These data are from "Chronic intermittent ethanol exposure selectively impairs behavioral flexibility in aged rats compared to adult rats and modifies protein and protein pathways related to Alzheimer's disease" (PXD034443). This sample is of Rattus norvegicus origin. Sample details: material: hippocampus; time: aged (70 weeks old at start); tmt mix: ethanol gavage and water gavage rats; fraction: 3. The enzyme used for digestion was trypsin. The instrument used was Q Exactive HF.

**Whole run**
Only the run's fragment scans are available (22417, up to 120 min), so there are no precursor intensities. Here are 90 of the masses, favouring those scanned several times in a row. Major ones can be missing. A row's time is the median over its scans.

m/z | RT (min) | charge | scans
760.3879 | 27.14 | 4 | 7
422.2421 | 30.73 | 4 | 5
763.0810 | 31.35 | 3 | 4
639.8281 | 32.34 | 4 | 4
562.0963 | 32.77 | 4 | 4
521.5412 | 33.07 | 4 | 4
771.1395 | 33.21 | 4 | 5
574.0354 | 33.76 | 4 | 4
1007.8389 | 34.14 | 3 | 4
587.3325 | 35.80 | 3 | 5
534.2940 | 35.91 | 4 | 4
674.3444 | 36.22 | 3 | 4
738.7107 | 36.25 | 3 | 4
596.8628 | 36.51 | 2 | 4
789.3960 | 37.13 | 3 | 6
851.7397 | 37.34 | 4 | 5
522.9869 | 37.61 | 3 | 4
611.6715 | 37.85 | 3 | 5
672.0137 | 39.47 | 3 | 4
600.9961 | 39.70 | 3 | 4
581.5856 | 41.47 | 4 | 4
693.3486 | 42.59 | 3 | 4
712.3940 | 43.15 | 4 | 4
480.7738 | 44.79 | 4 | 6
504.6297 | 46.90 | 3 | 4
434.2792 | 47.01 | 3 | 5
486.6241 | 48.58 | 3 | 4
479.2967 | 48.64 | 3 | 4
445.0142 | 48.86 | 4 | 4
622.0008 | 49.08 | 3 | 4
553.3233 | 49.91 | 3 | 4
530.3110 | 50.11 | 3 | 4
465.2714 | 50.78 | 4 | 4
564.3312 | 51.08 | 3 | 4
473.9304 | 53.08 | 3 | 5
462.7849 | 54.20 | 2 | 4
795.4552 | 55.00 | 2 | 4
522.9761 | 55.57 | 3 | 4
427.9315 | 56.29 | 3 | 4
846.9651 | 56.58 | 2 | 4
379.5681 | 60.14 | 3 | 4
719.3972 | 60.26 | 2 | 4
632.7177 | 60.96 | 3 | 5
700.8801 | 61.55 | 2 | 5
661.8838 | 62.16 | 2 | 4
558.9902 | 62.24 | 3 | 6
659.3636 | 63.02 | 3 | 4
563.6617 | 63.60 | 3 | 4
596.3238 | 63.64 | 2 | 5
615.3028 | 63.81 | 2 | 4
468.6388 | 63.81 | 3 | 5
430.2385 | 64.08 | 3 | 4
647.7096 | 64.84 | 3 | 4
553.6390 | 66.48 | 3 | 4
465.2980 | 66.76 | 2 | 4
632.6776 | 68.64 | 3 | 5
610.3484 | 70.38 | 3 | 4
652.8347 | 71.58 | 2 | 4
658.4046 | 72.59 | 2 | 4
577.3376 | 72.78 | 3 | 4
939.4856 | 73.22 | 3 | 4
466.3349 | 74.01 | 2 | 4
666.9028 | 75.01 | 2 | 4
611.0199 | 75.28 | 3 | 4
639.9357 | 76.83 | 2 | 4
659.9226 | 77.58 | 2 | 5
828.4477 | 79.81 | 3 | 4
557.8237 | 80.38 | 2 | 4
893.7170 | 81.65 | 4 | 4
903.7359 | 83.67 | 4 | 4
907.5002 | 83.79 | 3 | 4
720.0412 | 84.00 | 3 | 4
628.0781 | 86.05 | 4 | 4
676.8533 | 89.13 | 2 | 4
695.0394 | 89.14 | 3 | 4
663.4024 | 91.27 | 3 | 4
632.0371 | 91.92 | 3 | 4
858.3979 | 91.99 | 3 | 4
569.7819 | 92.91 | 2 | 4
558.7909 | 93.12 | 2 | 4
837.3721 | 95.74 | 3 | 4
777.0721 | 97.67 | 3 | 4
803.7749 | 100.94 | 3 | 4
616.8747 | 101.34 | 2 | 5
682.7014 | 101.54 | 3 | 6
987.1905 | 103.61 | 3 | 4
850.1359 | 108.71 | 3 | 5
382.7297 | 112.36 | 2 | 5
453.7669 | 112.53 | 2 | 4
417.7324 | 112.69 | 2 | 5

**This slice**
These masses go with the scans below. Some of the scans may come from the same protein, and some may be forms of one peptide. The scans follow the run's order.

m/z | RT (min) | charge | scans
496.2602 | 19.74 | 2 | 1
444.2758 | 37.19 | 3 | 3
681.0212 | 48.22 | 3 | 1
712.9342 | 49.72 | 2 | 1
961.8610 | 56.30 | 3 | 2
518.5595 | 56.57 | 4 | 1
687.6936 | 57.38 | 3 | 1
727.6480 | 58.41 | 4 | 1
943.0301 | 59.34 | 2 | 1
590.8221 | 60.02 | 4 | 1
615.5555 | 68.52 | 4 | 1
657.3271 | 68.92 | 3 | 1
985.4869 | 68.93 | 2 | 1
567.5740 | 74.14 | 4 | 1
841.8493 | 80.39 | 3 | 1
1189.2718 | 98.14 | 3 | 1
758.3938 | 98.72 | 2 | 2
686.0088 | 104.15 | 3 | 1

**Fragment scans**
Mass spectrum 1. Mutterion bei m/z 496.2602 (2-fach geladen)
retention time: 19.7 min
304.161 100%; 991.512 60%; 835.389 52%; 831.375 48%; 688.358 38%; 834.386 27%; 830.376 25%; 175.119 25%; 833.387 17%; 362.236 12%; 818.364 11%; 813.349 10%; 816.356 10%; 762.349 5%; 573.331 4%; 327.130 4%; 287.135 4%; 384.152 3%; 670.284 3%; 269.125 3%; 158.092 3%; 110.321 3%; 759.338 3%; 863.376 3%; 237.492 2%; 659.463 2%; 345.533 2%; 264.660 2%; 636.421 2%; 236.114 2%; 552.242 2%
Annotated peaks: y1 +R = 175.119, y2 +E = 304.161, b1 +[+304.2071]-G = 362.236, b4 +PGG = 573.331, b5 +D = 688.358, y1-NH3 = 158.092, y2-NH3 = 287.135, precursor = 991.512, internal PGGD = 327.130
Top hit: [+304.2071]-GPGGDER
Reliability: moderate

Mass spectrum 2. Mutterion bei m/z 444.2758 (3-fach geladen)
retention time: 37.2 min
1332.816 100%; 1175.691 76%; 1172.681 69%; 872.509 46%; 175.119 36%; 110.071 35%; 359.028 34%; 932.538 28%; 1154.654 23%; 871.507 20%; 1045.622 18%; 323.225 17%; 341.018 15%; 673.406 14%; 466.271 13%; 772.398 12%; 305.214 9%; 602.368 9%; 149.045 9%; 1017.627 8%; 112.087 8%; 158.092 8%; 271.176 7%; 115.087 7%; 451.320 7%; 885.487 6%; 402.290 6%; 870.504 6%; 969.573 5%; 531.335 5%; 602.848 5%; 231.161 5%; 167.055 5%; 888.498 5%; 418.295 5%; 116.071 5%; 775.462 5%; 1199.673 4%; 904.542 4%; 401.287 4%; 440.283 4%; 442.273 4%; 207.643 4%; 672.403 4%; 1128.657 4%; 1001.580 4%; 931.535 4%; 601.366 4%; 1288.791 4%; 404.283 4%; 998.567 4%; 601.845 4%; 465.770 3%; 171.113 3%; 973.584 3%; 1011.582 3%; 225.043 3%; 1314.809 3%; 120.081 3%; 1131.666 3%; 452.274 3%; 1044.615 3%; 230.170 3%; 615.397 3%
Annotated peaks: y1 +R = 175.119, y3 +LL = 401.287, y5 +AE = 601.366, y6 +A = 672.403, y8 +PT = 870.504, b1^2 +[+304.2071]-R = 231.161, b6^2 = 465.770, y1-NH3 = 158.092, y2-NH3 = 271.176, imm(R-NH3) = 112.087, whole tag = 305.214
Top hit: [+304.2071]-RPTAAELLR
Reliability: high

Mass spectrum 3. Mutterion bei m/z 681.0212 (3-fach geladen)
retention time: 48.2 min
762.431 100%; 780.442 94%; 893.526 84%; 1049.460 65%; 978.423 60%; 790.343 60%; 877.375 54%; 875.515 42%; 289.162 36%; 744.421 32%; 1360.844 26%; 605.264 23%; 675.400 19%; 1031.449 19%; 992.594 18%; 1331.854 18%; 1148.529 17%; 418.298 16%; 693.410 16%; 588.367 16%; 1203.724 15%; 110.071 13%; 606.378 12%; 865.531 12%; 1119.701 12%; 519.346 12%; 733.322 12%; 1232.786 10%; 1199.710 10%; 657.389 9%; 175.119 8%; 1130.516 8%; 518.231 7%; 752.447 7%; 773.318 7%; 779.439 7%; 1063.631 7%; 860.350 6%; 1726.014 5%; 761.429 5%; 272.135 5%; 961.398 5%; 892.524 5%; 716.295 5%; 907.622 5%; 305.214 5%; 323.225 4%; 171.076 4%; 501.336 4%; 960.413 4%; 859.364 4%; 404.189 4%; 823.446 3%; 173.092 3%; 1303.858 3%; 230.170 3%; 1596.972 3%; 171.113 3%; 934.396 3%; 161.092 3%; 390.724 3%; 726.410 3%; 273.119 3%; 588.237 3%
Annotated peaks: y1 +R = 175.119, y2 +N = 289.162, y3 +D = 404.189, y4 +N = 518.231, y5 +S = 605.264, y6 +Q = 733.322, y7 +G = 790.343, y8 +S = 877.375, y9 +T = 978.423, y10 +A = 1049.460, y11 +V = 1148.529, b1 +[+304.2071]-I = 418.298, b2 +T = 519.346, b3 +S = 606.378, b4 +S = 693.410, b5 +S = 780.442, b6 +L = 893.526, b7 +V = 992.594, b8 +A = 1063.631, y2-NH3 = 272.135, y5-NH3 = 588.237, y6-NH3 = 716.295, y7-NH3 = 773.318, y8-H2O = 859.364, y8-NH3 = 860.350, y9-H2O = 960.413, y9-NH3 = 961.398, y10-H2O = 1031.449, y11-H2O = 1130.516, b2-H2O = 501.336, b3-H2O = 588.367, b4-H2O = 675.400, b5-H2O = 762.431, b6-H2O = 875.515, a5 = 752.447, a6 = 865.531, internal VA = 171.113, internal AT = 173.092, internal SGQ = 273.119, whole tag = 305.214
Top hit: [+304.2071]-ITSSSLVATSGQSNDNR
Reliability: very high

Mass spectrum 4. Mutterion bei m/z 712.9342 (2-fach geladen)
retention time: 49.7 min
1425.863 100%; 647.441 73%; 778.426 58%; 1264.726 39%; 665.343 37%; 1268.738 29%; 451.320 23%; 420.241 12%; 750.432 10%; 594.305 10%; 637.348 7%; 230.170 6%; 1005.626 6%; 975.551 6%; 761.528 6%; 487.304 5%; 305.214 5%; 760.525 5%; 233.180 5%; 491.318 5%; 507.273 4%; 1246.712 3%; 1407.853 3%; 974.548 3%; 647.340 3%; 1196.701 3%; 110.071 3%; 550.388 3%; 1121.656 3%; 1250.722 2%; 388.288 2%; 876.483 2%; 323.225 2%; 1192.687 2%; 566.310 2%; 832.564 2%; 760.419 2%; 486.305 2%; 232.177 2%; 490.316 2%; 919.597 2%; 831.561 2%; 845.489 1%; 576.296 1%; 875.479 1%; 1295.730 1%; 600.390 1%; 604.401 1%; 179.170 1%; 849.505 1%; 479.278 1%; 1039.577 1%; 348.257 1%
Annotated peaks: y1 +K[+304.2071] = 451.320, y2 +V = 550.388, y3 +P = 647.441, y4 +L = 760.525, y5 +A = 831.561, y7 +SS = 1005.626, b1 +[+304.2071]-D = 420.241, b2 +S = 507.273, b3 +S = 594.305, b4 +A = 665.343, b5 +L = 778.426, b6 +P = 875.479, b7 +V = 974.548, b3-H2O = 576.296, b5-H2O = 760.419, a2 = 479.278, a3 = 566.310, a4 = 637.348, a5 = 750.432, whole tag = 305.214
Top hit: [+304.2071]-DSSALPVK[+304.2071]
Reliability: very high

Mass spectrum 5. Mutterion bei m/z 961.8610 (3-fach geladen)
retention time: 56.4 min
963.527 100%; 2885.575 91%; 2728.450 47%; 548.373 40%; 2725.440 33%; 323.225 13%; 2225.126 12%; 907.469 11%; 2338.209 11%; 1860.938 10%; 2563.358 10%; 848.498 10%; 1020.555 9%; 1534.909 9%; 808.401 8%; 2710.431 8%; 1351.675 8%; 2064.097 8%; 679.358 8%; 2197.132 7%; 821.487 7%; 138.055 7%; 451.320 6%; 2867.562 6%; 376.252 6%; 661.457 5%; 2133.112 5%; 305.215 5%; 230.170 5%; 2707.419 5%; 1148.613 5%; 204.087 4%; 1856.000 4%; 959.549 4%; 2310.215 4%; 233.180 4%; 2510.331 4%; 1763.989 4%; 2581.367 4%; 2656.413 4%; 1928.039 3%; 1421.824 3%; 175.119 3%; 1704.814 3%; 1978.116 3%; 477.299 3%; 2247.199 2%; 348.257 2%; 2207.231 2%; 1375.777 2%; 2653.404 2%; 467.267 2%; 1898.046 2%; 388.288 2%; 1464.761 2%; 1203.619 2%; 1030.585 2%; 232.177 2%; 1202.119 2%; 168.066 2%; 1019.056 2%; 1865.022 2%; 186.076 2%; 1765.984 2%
Annotated peaks: -
Top hit: unknown

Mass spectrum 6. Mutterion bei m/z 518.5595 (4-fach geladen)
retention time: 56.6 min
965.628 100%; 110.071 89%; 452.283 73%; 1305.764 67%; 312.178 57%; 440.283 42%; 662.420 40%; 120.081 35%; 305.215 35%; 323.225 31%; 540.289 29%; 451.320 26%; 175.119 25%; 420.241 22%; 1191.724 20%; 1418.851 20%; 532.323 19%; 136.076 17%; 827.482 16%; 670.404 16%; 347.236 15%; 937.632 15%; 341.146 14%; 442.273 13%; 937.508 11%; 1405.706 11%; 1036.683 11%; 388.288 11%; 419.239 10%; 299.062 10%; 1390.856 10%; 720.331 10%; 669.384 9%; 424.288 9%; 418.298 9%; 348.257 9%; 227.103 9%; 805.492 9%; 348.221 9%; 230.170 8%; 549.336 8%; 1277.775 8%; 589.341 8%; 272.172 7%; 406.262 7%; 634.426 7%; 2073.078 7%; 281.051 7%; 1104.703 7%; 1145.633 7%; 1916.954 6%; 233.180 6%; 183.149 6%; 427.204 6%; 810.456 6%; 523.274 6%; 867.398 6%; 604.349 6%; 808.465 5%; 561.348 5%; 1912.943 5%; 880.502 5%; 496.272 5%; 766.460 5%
Annotated peaks: y1 +R = 175.119, y2 +H = 312.178, y3 +D = 427.204, y4 +L = 540.289, y6 +LI = 766.460, y7 +N = 880.502, b1 +[+304.2071]-D = 420.241, b3 +LK[+304.2071] = 965.628, b5 +PE = 1191.724, b6 +N = 1305.764, b7 +L = 1418.851, y8-H2O^2 = 496.272, a3 = 937.632, a6 = 1277.775, a7 = 1390.856, internal PE = 227.103, internal PEN = 341.146, imm(H) = 110.071, whole tag = 305.215
Top hit: [+304.2071]-DLK[+304.2071]PENLILDHR
Reliability: very high

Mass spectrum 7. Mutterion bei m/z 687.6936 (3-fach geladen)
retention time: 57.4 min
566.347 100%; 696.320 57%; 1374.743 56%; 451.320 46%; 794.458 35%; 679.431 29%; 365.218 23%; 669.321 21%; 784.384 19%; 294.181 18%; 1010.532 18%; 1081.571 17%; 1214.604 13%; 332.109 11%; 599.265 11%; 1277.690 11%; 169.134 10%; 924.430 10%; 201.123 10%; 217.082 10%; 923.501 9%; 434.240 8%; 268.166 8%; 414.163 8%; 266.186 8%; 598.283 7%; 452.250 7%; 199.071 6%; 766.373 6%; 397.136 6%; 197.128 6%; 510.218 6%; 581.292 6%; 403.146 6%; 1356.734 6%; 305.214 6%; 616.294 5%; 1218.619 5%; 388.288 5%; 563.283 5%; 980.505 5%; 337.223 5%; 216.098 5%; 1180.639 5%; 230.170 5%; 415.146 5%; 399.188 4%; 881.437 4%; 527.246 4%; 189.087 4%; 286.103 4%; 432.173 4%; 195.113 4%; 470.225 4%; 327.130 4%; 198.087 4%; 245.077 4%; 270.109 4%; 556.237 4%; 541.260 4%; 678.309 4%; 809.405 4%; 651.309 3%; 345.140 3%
Annotated peaks: y1 +K[+304.2071] = 451.320, y2 +D = 566.347, y3 +I = 679.431, y4 +D = 794.458, y5 +E = 923.501, y6 +S = 1010.532, y7 +A = 1081.571, y8 +V = 1180.639, y9 +P = 1277.690, y10 +P = 1374.743, b2 +QS = 216.098, b3 +E = 345.140, b4 +S = 432.173, b6 +IA = 616.294, b8 +AP = 784.384, b9 +P = 881.437, b10 +V = 980.505, y10-H2O = 1356.734, b2-H2O = 198.087, b2-NH3 = 199.071, b3-H2O = 327.130, b4-H2O = 414.163, b4-NH3 = 415.146, b5-H2O = 527.246, b6-H2O = 598.283, b6-NH3 = 599.265, b7-H2O = 669.321, b8-H2O = 766.373, internal PV-CO = 169.134, internal SE-CO = 189.087, internal PP = 195.113, internal PV = 197.128, internal SI = 201.123, internal SE = 217.082, internal ED = 245.077, internal PVA = 268.166, internal PPV = 294.181, internal SED = 332.109, internal APPV = 365.218, internal ASED = 403.146, internal PPVAS = 452.250, internal PPVASE = 581.292, whole tag = 305.214
Top hit: QSESIAAPPVASEDIDK[+304.2071]
Reliability: very high

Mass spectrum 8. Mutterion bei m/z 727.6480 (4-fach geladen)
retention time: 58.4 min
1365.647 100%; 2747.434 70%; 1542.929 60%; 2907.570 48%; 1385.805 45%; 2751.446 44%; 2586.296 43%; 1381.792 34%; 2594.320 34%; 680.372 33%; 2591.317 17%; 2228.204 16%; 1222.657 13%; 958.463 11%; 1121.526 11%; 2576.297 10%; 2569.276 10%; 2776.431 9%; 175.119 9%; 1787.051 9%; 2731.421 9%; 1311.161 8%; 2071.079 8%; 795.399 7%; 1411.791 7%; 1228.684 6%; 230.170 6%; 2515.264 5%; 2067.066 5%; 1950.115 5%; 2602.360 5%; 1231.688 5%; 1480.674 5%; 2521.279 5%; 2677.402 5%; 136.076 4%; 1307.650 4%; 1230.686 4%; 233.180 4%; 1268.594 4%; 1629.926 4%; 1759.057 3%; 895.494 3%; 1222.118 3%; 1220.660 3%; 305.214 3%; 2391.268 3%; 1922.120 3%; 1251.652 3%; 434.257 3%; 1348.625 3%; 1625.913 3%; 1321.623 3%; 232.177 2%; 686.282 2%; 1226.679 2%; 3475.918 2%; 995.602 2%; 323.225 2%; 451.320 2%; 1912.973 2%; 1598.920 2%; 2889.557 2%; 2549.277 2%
Annotated peaks: y1 +R = 175.119, y5 = 680.372, y6 +D = 795.399, y7 +Y = 958.463, y8 +Y = 1121.526, y9 +F = 1268.594, y10 +P = 1365.647, y11 +D = 1480.674, y12 +K[+304.2071] = 1912.973, b1 +[+304.2071]-E = 434.257, b3 +K[+304.2071]E = 995.602, b5 +K[+304.2071]D = 1542.929, b7 +PF = 1787.051, b8 +Y = 1950.115, b10 +YD = 2228.204, b11 +Y = 2391.268, y10-NH3 = 1348.625, b12-NH3^2 = 1251.652, b13-H2O = 2602.360, a7 = 1759.057, a8 = 1922.120, precursor = 2907.570, internal PFYYD = 686.282, imm(Y) = 136.076, whole tag = 305.214
Top hit: [+304.2071]-EK[+304.2071]EK[+304.2071]DPFYYDYQTLR
Reliability: very high

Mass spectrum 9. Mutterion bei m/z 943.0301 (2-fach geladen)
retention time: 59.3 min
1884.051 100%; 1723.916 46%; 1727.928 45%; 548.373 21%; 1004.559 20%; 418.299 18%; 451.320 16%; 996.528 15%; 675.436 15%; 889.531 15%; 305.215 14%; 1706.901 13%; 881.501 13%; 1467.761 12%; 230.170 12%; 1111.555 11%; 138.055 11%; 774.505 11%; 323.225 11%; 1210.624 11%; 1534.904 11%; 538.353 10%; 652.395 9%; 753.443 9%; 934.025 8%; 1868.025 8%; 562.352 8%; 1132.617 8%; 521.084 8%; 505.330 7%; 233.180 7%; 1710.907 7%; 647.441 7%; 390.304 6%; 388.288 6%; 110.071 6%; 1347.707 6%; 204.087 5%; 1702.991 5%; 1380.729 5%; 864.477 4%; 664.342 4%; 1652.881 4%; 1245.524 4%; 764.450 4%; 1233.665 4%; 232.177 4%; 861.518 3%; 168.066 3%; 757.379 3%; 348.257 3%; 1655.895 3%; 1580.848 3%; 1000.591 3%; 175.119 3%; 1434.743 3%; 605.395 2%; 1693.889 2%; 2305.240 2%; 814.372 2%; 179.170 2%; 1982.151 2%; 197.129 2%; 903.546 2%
Annotated peaks: y1 +K[+304.2071] = 451.320, y2 +S = 538.353, y3 +N = 652.395, y4 +T = 753.443, y5 +Q = 881.501, y6 +D = 996.528, y7 +N[+0.9840] = 1111.555, y8 +V = 1210.624, y10 +GI = 1380.729, y11 +S = 1467.761, b1 +[+304.2071]-L = 418.299, b2 +S = 505.330, b3 +G = 562.352, b4 +I = 675.436, b5 +V = 774.505, b6 +N[+0.9840] = 889.531, b7 +D = 1004.559, b8 +Q = 1132.617, b9 +T = 1233.665, b10 +N = 1347.707, b11 +S = 1434.743, y5-NH3 = 864.477, a1 = 390.304, a4 = 647.441, precursor-H2O^2 = 934.025, whole tag = 305.215
Top hit: [+304.2071]-LSGIVN[+0.9840]DQTNSK[+304.2071]
Reliability: very high

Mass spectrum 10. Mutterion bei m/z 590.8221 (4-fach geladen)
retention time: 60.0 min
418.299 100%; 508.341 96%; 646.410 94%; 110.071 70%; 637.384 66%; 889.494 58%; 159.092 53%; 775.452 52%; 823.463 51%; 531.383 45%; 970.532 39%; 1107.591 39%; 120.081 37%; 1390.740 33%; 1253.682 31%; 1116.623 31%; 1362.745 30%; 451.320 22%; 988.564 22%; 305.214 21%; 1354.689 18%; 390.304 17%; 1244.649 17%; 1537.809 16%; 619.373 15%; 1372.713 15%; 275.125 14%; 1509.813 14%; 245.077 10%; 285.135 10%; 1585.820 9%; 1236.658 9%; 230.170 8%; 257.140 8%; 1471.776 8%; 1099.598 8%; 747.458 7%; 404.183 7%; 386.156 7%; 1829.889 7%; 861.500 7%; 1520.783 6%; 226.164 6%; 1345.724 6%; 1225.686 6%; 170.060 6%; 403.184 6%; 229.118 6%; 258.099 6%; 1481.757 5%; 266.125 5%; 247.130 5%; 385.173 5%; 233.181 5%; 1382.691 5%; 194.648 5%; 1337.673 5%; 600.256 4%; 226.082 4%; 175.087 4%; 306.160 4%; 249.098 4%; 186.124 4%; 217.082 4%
Annotated peaks: y1 +K[+304.2071] = 451.320, y1^2 = 226.164, y2 +G = 508.341, y3 +E = 637.384, y4 +W = 823.463, y5 +F = 970.532, y6 +H = 1107.591, y7 +H = 1244.649, y8 +Q = 1372.713, y9 +V = 1471.776, y10 +N = 1585.820, y12 +DE = 1829.889, b1 +[+304.2071]-L = 418.299, b2 +I = 531.383, b3 +D = 646.410, b4 +E = 775.452, b5 +N = 889.494, b6 +V = 988.564, b7 +Q = 1116.623, b8 +H = 1253.682, b9 +H = 1390.740, b10 +F = 1537.809, y3-H2O = 619.373, y8-H2O = 1354.689, b7-NH3 = 1099.598, b8-NH3 = 1236.658, b10-NH3 = 1520.783, a1 = 390.304, a4 = 747.458, a5 = 861.500, a8 = 1225.686, a9 = 1362.745, a10 = 1509.813, internal DE-CO = 217.082, internal ID = 229.118, internal DE = 245.077, internal HH-CO = 247.130, internal HF-CO = 257.140, internal QH = 266.125, internal HH = 275.125, internal HF = 285.135, internal QHH = 403.184, internal HFWE = 600.256, imm(H) = 110.071, imm(F) = 120.081, imm(W) = 159.092, whole tag = 305.214
Top hit: [+304.2071]-LIDENVQHHFWEGK[+304.2071]
Reliability: very high

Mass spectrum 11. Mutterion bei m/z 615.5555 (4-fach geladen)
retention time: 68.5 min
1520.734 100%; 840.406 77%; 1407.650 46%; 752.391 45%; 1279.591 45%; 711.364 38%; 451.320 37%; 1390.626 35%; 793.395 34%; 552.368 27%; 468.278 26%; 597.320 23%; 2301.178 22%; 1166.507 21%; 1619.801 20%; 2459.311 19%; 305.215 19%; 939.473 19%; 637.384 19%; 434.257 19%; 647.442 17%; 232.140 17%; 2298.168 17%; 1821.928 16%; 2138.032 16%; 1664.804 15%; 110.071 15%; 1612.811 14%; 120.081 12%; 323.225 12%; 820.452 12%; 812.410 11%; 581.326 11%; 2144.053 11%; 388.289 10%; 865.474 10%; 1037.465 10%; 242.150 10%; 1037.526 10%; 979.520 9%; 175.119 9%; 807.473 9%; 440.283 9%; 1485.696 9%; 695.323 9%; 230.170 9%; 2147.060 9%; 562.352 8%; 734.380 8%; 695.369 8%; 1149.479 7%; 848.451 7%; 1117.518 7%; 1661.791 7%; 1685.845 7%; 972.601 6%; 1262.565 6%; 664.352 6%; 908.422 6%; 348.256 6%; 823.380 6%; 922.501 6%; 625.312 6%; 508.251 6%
Annotated peaks: y1 +R = 175.119, y2 +G = 232.140, y4 +FE = 508.251, y5 +R = 664.352, y6 +E = 793.395, y7 +D = 908.422, y8 +E = 1037.465, y9 +E = 1166.507, y10 +L = 1279.591, y11 +Q = 1407.650, y12 +L = 1520.734, y13 +V = 1619.801, b1 +[+304.2071]-Y = 468.278, b2 +E = 597.320, b3 +N = 711.364, b4 +E = 840.406, b5 +V = 939.473, y9-NH3 = 1149.479, y10-NH3 = 1262.565, y11-NH3 = 1390.626, y11-H2O^2 = 695.323, b4-NH3 = 823.380, a1 = 440.283, a4 = 812.410, internal LQ = 242.150, imm(F) = 120.081, whole tag = 305.215
Top hit: [+304.2071]-YENEVLQLEEDERFEGR
Reliability: very high

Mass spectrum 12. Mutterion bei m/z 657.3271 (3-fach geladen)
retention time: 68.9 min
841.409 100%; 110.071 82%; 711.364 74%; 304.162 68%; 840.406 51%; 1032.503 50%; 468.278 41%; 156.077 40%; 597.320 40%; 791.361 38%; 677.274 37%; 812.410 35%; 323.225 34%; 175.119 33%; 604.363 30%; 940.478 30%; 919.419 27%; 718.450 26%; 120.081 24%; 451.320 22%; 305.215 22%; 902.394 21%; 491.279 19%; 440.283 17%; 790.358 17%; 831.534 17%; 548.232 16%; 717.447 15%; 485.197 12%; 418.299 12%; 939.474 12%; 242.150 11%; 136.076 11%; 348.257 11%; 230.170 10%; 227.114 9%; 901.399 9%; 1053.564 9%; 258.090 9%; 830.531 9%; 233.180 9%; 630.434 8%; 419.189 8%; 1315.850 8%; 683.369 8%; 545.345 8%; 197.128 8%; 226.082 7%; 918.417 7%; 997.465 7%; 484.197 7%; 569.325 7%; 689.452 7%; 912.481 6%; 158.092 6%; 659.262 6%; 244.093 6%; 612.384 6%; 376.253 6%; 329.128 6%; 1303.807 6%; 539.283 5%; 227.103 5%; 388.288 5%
Relative to scan 11, the neutral mass is about 489.23 Da lighter. The peaks in common include scan 11's b1, b2, b3, b4, b5 and y1. Shifted by that mass: that scan's y6 to 304.162 (y2 here), y7 to 419.189 (y3 here), y8 to 548.232 (y4 here), y9 to 677.274 (y5 here), y10 to 790.358 (y6 here).
Annotated peaks: y1 +R = 175.119, y2 +E = 304.162, y3 +D = 419.189, y4 +E = 548.232, y5 +E = 677.274, y6 +L = 790.358, y7 +Q = 918.417, b1 +[+304.2071]-Y = 468.278, b2 +E = 597.320, b3 +N = 711.364, b4 +E = 840.406, b5 +V = 939.474, y1-NH3 = 158.092, y5-H2O = 659.262, y7-NH3 = 901.399, a1 = 440.283, a2 = 569.325, a3 = 683.369, a4 = 812.410, imm(Y) = 136.076, whole tag = 305.215
Top hit: [+304.2071]-YENEVLQLEEDER
Reliability: very high

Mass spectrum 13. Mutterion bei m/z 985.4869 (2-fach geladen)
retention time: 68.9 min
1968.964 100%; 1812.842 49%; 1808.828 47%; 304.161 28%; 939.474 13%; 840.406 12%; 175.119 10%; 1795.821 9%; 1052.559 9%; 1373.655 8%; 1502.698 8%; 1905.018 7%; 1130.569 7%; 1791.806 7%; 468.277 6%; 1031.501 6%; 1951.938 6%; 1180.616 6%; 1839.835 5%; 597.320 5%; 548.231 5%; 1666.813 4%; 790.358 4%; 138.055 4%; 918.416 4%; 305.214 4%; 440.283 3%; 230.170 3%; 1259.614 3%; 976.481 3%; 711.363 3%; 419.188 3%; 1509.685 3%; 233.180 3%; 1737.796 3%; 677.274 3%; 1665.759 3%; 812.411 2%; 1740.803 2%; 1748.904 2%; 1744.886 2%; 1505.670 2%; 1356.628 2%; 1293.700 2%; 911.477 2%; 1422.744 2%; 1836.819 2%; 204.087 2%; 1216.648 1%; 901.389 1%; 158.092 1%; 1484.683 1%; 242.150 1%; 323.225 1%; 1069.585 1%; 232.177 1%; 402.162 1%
Same neutral mass as scan 12, in a different charge state and at about the same time. The peaks in common include that scan's b5, y1, y2, y3, y4, y5, y6 and y7.
Annotated peaks: y1 +R = 175.119, y2 +E = 304.161, y3 +D = 419.188, y4 +E = 548.231, y5 +E = 677.274, y6 +L = 790.358, y7 +Q = 918.416, y8 +L = 1031.501, y9 +V = 1130.569, y10 +E = 1259.614, y11 +N = 1373.655, y12 +E = 1502.698, b1 +[+304.2071]-Y = 468.277, b2 +E = 597.320, b3 +N = 711.363, b4 +E = 840.406, b5 +V = 939.474, b6 +L = 1052.559, b7 +Q = 1180.616, b8 +L = 1293.700, b9 +E = 1422.744, b11 +ED = 1666.813, y1-NH3 = 158.092, y3-NH3 = 402.162, y7-NH3 = 901.389, y11-NH3 = 1356.628, y12-H2O = 1484.683, a1 = 440.283, a4 = 812.411, a5 = 911.477, precursor-H2O^2 = 976.481, whole tag = 305.214
Top hit: [+304.2071]-YENEVLQLEEDER
Reliability: very high

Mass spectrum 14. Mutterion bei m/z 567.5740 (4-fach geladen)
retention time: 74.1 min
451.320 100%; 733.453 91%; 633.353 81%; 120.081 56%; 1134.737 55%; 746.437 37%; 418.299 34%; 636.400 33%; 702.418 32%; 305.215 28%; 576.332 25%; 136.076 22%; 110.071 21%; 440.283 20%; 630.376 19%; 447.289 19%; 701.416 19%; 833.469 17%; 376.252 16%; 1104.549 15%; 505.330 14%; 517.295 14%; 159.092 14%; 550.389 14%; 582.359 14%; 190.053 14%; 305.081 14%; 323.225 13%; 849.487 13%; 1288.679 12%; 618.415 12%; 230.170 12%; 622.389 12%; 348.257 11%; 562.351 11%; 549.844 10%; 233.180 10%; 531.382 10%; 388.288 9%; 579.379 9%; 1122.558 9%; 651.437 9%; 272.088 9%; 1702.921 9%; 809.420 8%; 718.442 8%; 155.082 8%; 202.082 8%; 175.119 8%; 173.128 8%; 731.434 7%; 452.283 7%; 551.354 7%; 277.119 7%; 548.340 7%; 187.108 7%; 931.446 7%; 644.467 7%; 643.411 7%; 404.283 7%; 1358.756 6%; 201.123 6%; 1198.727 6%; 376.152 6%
Annotated peaks: y1 +K[+304.2071] = 451.320, y2 +Q = 579.379, y3 +G = 636.400, y4 +P = 733.453, b1 +[+304.2071]-A = 376.252, b2 +A = 447.289, b3 +E = 576.332, b4 +G = 633.353, b5 +I = 746.437, b6 +S = 833.469, b9 +SDS = 1122.558, y2-NH3 = 562.351, b9-H2O = 1104.549, a1 = 348.257, a3 = 548.340, a5 = 718.442, internal PG = 155.082, internal IS-CO = 173.128, internal SV = 187.108, internal IS = 201.123, whole tag = 305.215
Top hit: [+304.2071]-AAEGISSDSLLSVPGQK[+304.2071]
Reliability: very high

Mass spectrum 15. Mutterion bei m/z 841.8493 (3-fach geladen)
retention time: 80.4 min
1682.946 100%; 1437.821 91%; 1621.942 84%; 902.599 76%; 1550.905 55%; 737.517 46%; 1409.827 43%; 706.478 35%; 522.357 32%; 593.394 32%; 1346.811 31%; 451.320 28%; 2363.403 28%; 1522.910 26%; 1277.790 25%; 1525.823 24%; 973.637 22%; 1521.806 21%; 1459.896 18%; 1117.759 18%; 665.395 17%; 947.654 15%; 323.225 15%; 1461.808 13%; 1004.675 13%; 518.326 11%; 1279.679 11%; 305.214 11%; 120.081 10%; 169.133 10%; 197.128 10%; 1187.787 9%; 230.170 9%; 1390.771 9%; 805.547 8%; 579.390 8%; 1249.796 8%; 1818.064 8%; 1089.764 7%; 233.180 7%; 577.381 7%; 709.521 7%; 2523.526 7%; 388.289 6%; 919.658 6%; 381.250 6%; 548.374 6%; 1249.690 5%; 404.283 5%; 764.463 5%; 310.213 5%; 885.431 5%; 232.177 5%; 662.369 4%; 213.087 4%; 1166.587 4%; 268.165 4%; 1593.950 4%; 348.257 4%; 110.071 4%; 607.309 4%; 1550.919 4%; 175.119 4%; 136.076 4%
Annotated peaks: y1 +K[+304.2071] = 451.320, y2 +A = 522.357, y3 +A = 593.394, y4 +L = 706.478, y5 +V = 805.547, y6 +P = 902.599, y7 +A = 973.637, b1 +[+304.2071]-K[+304.2071] = 737.517, b3 +PI = 947.654, b4 +G = 1004.675, b5 +L = 1117.759, b6 +C[+57.0215] = 1277.790, b7 +C[+57.0215] = 1437.821, b8 +I = 1550.905, b9 +A = 1621.942, b11 +PV = 1818.064, a1 = 709.521, a3 = 919.658, a5 = 1089.764, a6 = 1249.796, a7 = 1409.827, a8 = 1522.910, a9 = 1593.950, precursor = 2523.526, internal PV-CO = 169.133, internal PV = 197.128, internal PIG = 268.165, internal PVL = 310.213, internal PIGL = 381.250, whole tag = 305.214
Top hit: [+304.2071]-K[+304.2071]PIGLC[+57.0215]C[+57.0215]IAPVLAAK[+304.2071]
Reliability: very high

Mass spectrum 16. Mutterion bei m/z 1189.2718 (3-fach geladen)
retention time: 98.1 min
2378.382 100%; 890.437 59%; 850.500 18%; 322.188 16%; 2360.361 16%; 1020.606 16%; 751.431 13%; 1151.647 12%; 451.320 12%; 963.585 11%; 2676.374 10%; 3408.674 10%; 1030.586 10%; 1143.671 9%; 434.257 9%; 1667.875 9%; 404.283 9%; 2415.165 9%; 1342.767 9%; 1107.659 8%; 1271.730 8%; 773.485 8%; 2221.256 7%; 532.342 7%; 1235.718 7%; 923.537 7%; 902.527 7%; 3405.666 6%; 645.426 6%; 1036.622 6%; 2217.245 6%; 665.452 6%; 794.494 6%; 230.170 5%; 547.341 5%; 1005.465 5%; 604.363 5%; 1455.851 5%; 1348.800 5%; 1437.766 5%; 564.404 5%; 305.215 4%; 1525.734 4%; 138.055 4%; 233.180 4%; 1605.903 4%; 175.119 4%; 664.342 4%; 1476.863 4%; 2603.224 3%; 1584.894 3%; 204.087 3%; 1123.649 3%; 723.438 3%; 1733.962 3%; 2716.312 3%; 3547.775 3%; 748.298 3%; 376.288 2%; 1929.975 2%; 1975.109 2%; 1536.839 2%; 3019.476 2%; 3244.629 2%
Annotated peaks: y1 +R = 175.119, y2 +F = 322.188, y5 +VQD = 664.342, y7 +PE = 890.437, y8 +D = 1005.465, y9 +K[+304.2071] = 1437.766, y10 +V = 1536.839, y11 +M = 1667.875, y13 +FD = 1929.975, y17 = 2415.165, y19 +GM = 2603.224, y20 +I = 2716.312, y23 +GFV = 3019.476, b1 +[+304.2071]-E = 434.257, b2 +I = 547.341, b3 +G = 604.363, b4 +F = 751.431, b5 +V = 850.500, b6 +I = 963.585, b7 +G = 1020.606, b8 +M = 1151.647, b18 = 2676.374, b23 = 3244.629, a4 = 723.438, a8 = 1123.649, internal PVC[+57.0215]EFD = 748.298, whole tag = 305.215
Top hit: [+304.2071]-EIGFVIGMPVC[+57.0215]EFDMVK[+304.2071]DPEVQDFR
Reliability: very high

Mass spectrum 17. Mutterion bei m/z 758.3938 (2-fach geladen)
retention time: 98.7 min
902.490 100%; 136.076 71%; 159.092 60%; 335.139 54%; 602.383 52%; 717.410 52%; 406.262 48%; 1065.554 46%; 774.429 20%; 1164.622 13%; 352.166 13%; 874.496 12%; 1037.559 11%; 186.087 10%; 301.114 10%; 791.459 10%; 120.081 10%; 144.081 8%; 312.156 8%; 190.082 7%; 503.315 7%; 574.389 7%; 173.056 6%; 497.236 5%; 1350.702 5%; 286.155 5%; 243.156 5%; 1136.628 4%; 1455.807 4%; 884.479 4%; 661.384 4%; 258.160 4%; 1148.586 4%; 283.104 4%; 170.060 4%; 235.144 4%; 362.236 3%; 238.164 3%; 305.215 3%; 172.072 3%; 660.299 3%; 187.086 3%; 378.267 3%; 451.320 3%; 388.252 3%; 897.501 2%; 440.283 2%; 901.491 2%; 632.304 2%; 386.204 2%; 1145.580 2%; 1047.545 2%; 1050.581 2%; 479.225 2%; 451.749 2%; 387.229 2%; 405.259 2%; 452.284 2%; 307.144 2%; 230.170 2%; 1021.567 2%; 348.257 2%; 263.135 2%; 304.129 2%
Annotated peaks: y2 +WF = 352.166, b1 +[+304.2071]-T = 406.262, b2 +P = 503.315, b3 +V = 602.383, b4 +D = 717.410, b5 +G = 774.429, b6 +Q = 902.490, b7 +Y = 1065.554, b8 +V = 1164.622, b9 +W = 1350.702, b6-H2O = 884.479, b7-H2O = 1047.545, a1 = 378.267, a3 = 574.389, a6 = 874.496, a7 = 1037.559, a8 = 1136.628, internal DG = 173.056, internal GQ = 186.087, internal VW-CO = 258.160, internal VW = 286.155, internal DGQ = 301.114, internal PVD = 312.156, internal PVDGQ = 497.236, internal PVDGQY = 660.299, imm(F) = 120.081, imm(Y) = 136.076, imm(W) = 159.092, whole tag = 305.215
Top hit: [+304.2071]-TPVDGQYVWF
Reliability: very high

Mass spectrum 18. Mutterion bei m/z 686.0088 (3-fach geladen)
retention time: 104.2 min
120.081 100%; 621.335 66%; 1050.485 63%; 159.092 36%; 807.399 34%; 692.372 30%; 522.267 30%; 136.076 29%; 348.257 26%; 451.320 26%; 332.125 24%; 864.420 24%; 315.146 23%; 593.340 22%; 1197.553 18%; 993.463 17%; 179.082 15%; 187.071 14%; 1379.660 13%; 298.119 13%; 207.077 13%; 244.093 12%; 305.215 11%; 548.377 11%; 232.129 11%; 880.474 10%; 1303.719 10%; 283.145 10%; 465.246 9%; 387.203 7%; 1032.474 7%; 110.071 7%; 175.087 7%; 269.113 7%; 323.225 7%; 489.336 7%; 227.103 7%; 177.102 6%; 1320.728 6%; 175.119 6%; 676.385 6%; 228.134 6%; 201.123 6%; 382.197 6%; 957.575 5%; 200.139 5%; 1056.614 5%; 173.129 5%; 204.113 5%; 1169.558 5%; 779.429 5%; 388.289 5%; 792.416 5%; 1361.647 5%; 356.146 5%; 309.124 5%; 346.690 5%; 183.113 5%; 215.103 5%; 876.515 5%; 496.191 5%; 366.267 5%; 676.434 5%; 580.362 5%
Annotated peaks: y2 +VN = 232.129, b1 +[+304.2071]-C[+57.0215] = 465.246, b2 +G = 522.267, b3 +V = 621.335, b4 +A = 692.372, b5 +D = 807.399, b6 +G = 864.420, b7 +E = 993.463, b8 +G = 1050.485, b9 +F = 1197.553, y2-NH3 = 215.103, b8-H2O = 1032.474, b11-H2O = 1379.660, a3 = 593.340, a9 = 1169.558, internal LS-CO = 173.129, internal LS-H2O = 183.113, internal AD = 187.071, internal QV-CO = 200.139, internal LS = 201.123, internal QV = 228.134, internal ADG = 244.093, internal WQ = 315.146, internal SIW = 387.203, imm(F) = 120.081, imm(W) = 159.092, whole tag = 305.215
Top hit: [+304.2071]-C[+57.0215]GVADGEGFLSIWQVN
Reliability: very high

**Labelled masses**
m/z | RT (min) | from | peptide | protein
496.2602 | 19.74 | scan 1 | [+304.2071]-GPGGDER (uncertain) | -
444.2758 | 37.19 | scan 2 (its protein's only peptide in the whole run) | [+304.2071]-RPTAAELLR | Oxsr1 (rests on one peptide)
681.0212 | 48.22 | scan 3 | [+304.2071]-ITSSSLVATSGQSNDNR | Dmxl2
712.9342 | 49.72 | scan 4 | [+304.2071]-DSSALPVK[+304.2071] | Dmxl2
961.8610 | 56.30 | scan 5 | unknown | -
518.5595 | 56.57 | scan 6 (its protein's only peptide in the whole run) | [+304.2071]-DLK[+304.2071]PENLILDHR | Prkg1 (rests on one peptide)
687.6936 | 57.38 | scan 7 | QSESIAAPPVASEDIDK[+304.2071] | Dmxl2
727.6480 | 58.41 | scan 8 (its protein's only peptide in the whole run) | [+304.2071]-EK[+304.2071]EK[+304.2071]DPFYYDYQTLR | Fxyd6 (rests on one peptide)
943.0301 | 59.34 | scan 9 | [+304.2071]-LSGIVN[+0.9840]DQTNSK[+304.2071] | Dmxl2
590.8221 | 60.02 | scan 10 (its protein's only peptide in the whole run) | [+304.2071]-LIDENVQHHFWEGK[+304.2071] | Scrg1 (rests on one peptide)
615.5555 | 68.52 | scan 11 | [+304.2071]-YENEVLQLEEDERFEGR | Scn1b
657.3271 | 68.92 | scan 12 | [+304.2071]-YENEVLQLEEDER | Scn1b
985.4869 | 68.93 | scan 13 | [+304.2071]-YENEVLQLEEDER | Scn1b
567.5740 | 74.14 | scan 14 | [+304.2071]-AAEGISSDSLLSVPGQK[+304.2071] | Dmxl2
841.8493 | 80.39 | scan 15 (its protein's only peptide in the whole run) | [+304.2071]-K[+304.2071]PIGLC[+57.0215]C[+57.0215]IAPVLAAK[+304.2071] | ES1 protein homolog, mitochondrial (P56571) (rests on one peptide)
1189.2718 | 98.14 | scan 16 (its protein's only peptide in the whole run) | [+304.2071]-EIGFVIGMPVC[+57.0215]EFDMVK[+304.2071]DPEVQDFR | Pik3ca (rests on one peptide)
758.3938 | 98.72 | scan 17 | [+304.2071]-TPVDGQYVWF | Afg3l2
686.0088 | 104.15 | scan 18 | [+304.2071]-C[+57.0215]GVADGEGFLSIWQVN | Dmxl2

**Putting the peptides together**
- Scans 3, 4, 7, 9, 14 and 18: 6 peptides of Dmx-like 2 (Dmxl2, A0A8I5ZMW1). These scans cover residues 926-942, 1199-1210, 2396-2412, 2604-2611, 2820-2835 and 2860-2876 of its 3035 residues.
- Scans 11, 12 and 13: 2 peptides of Sodium channel regulatory subunit beta-1 (Scn1b, Q00954). These scans cover residues 73-89 of its 218 residues.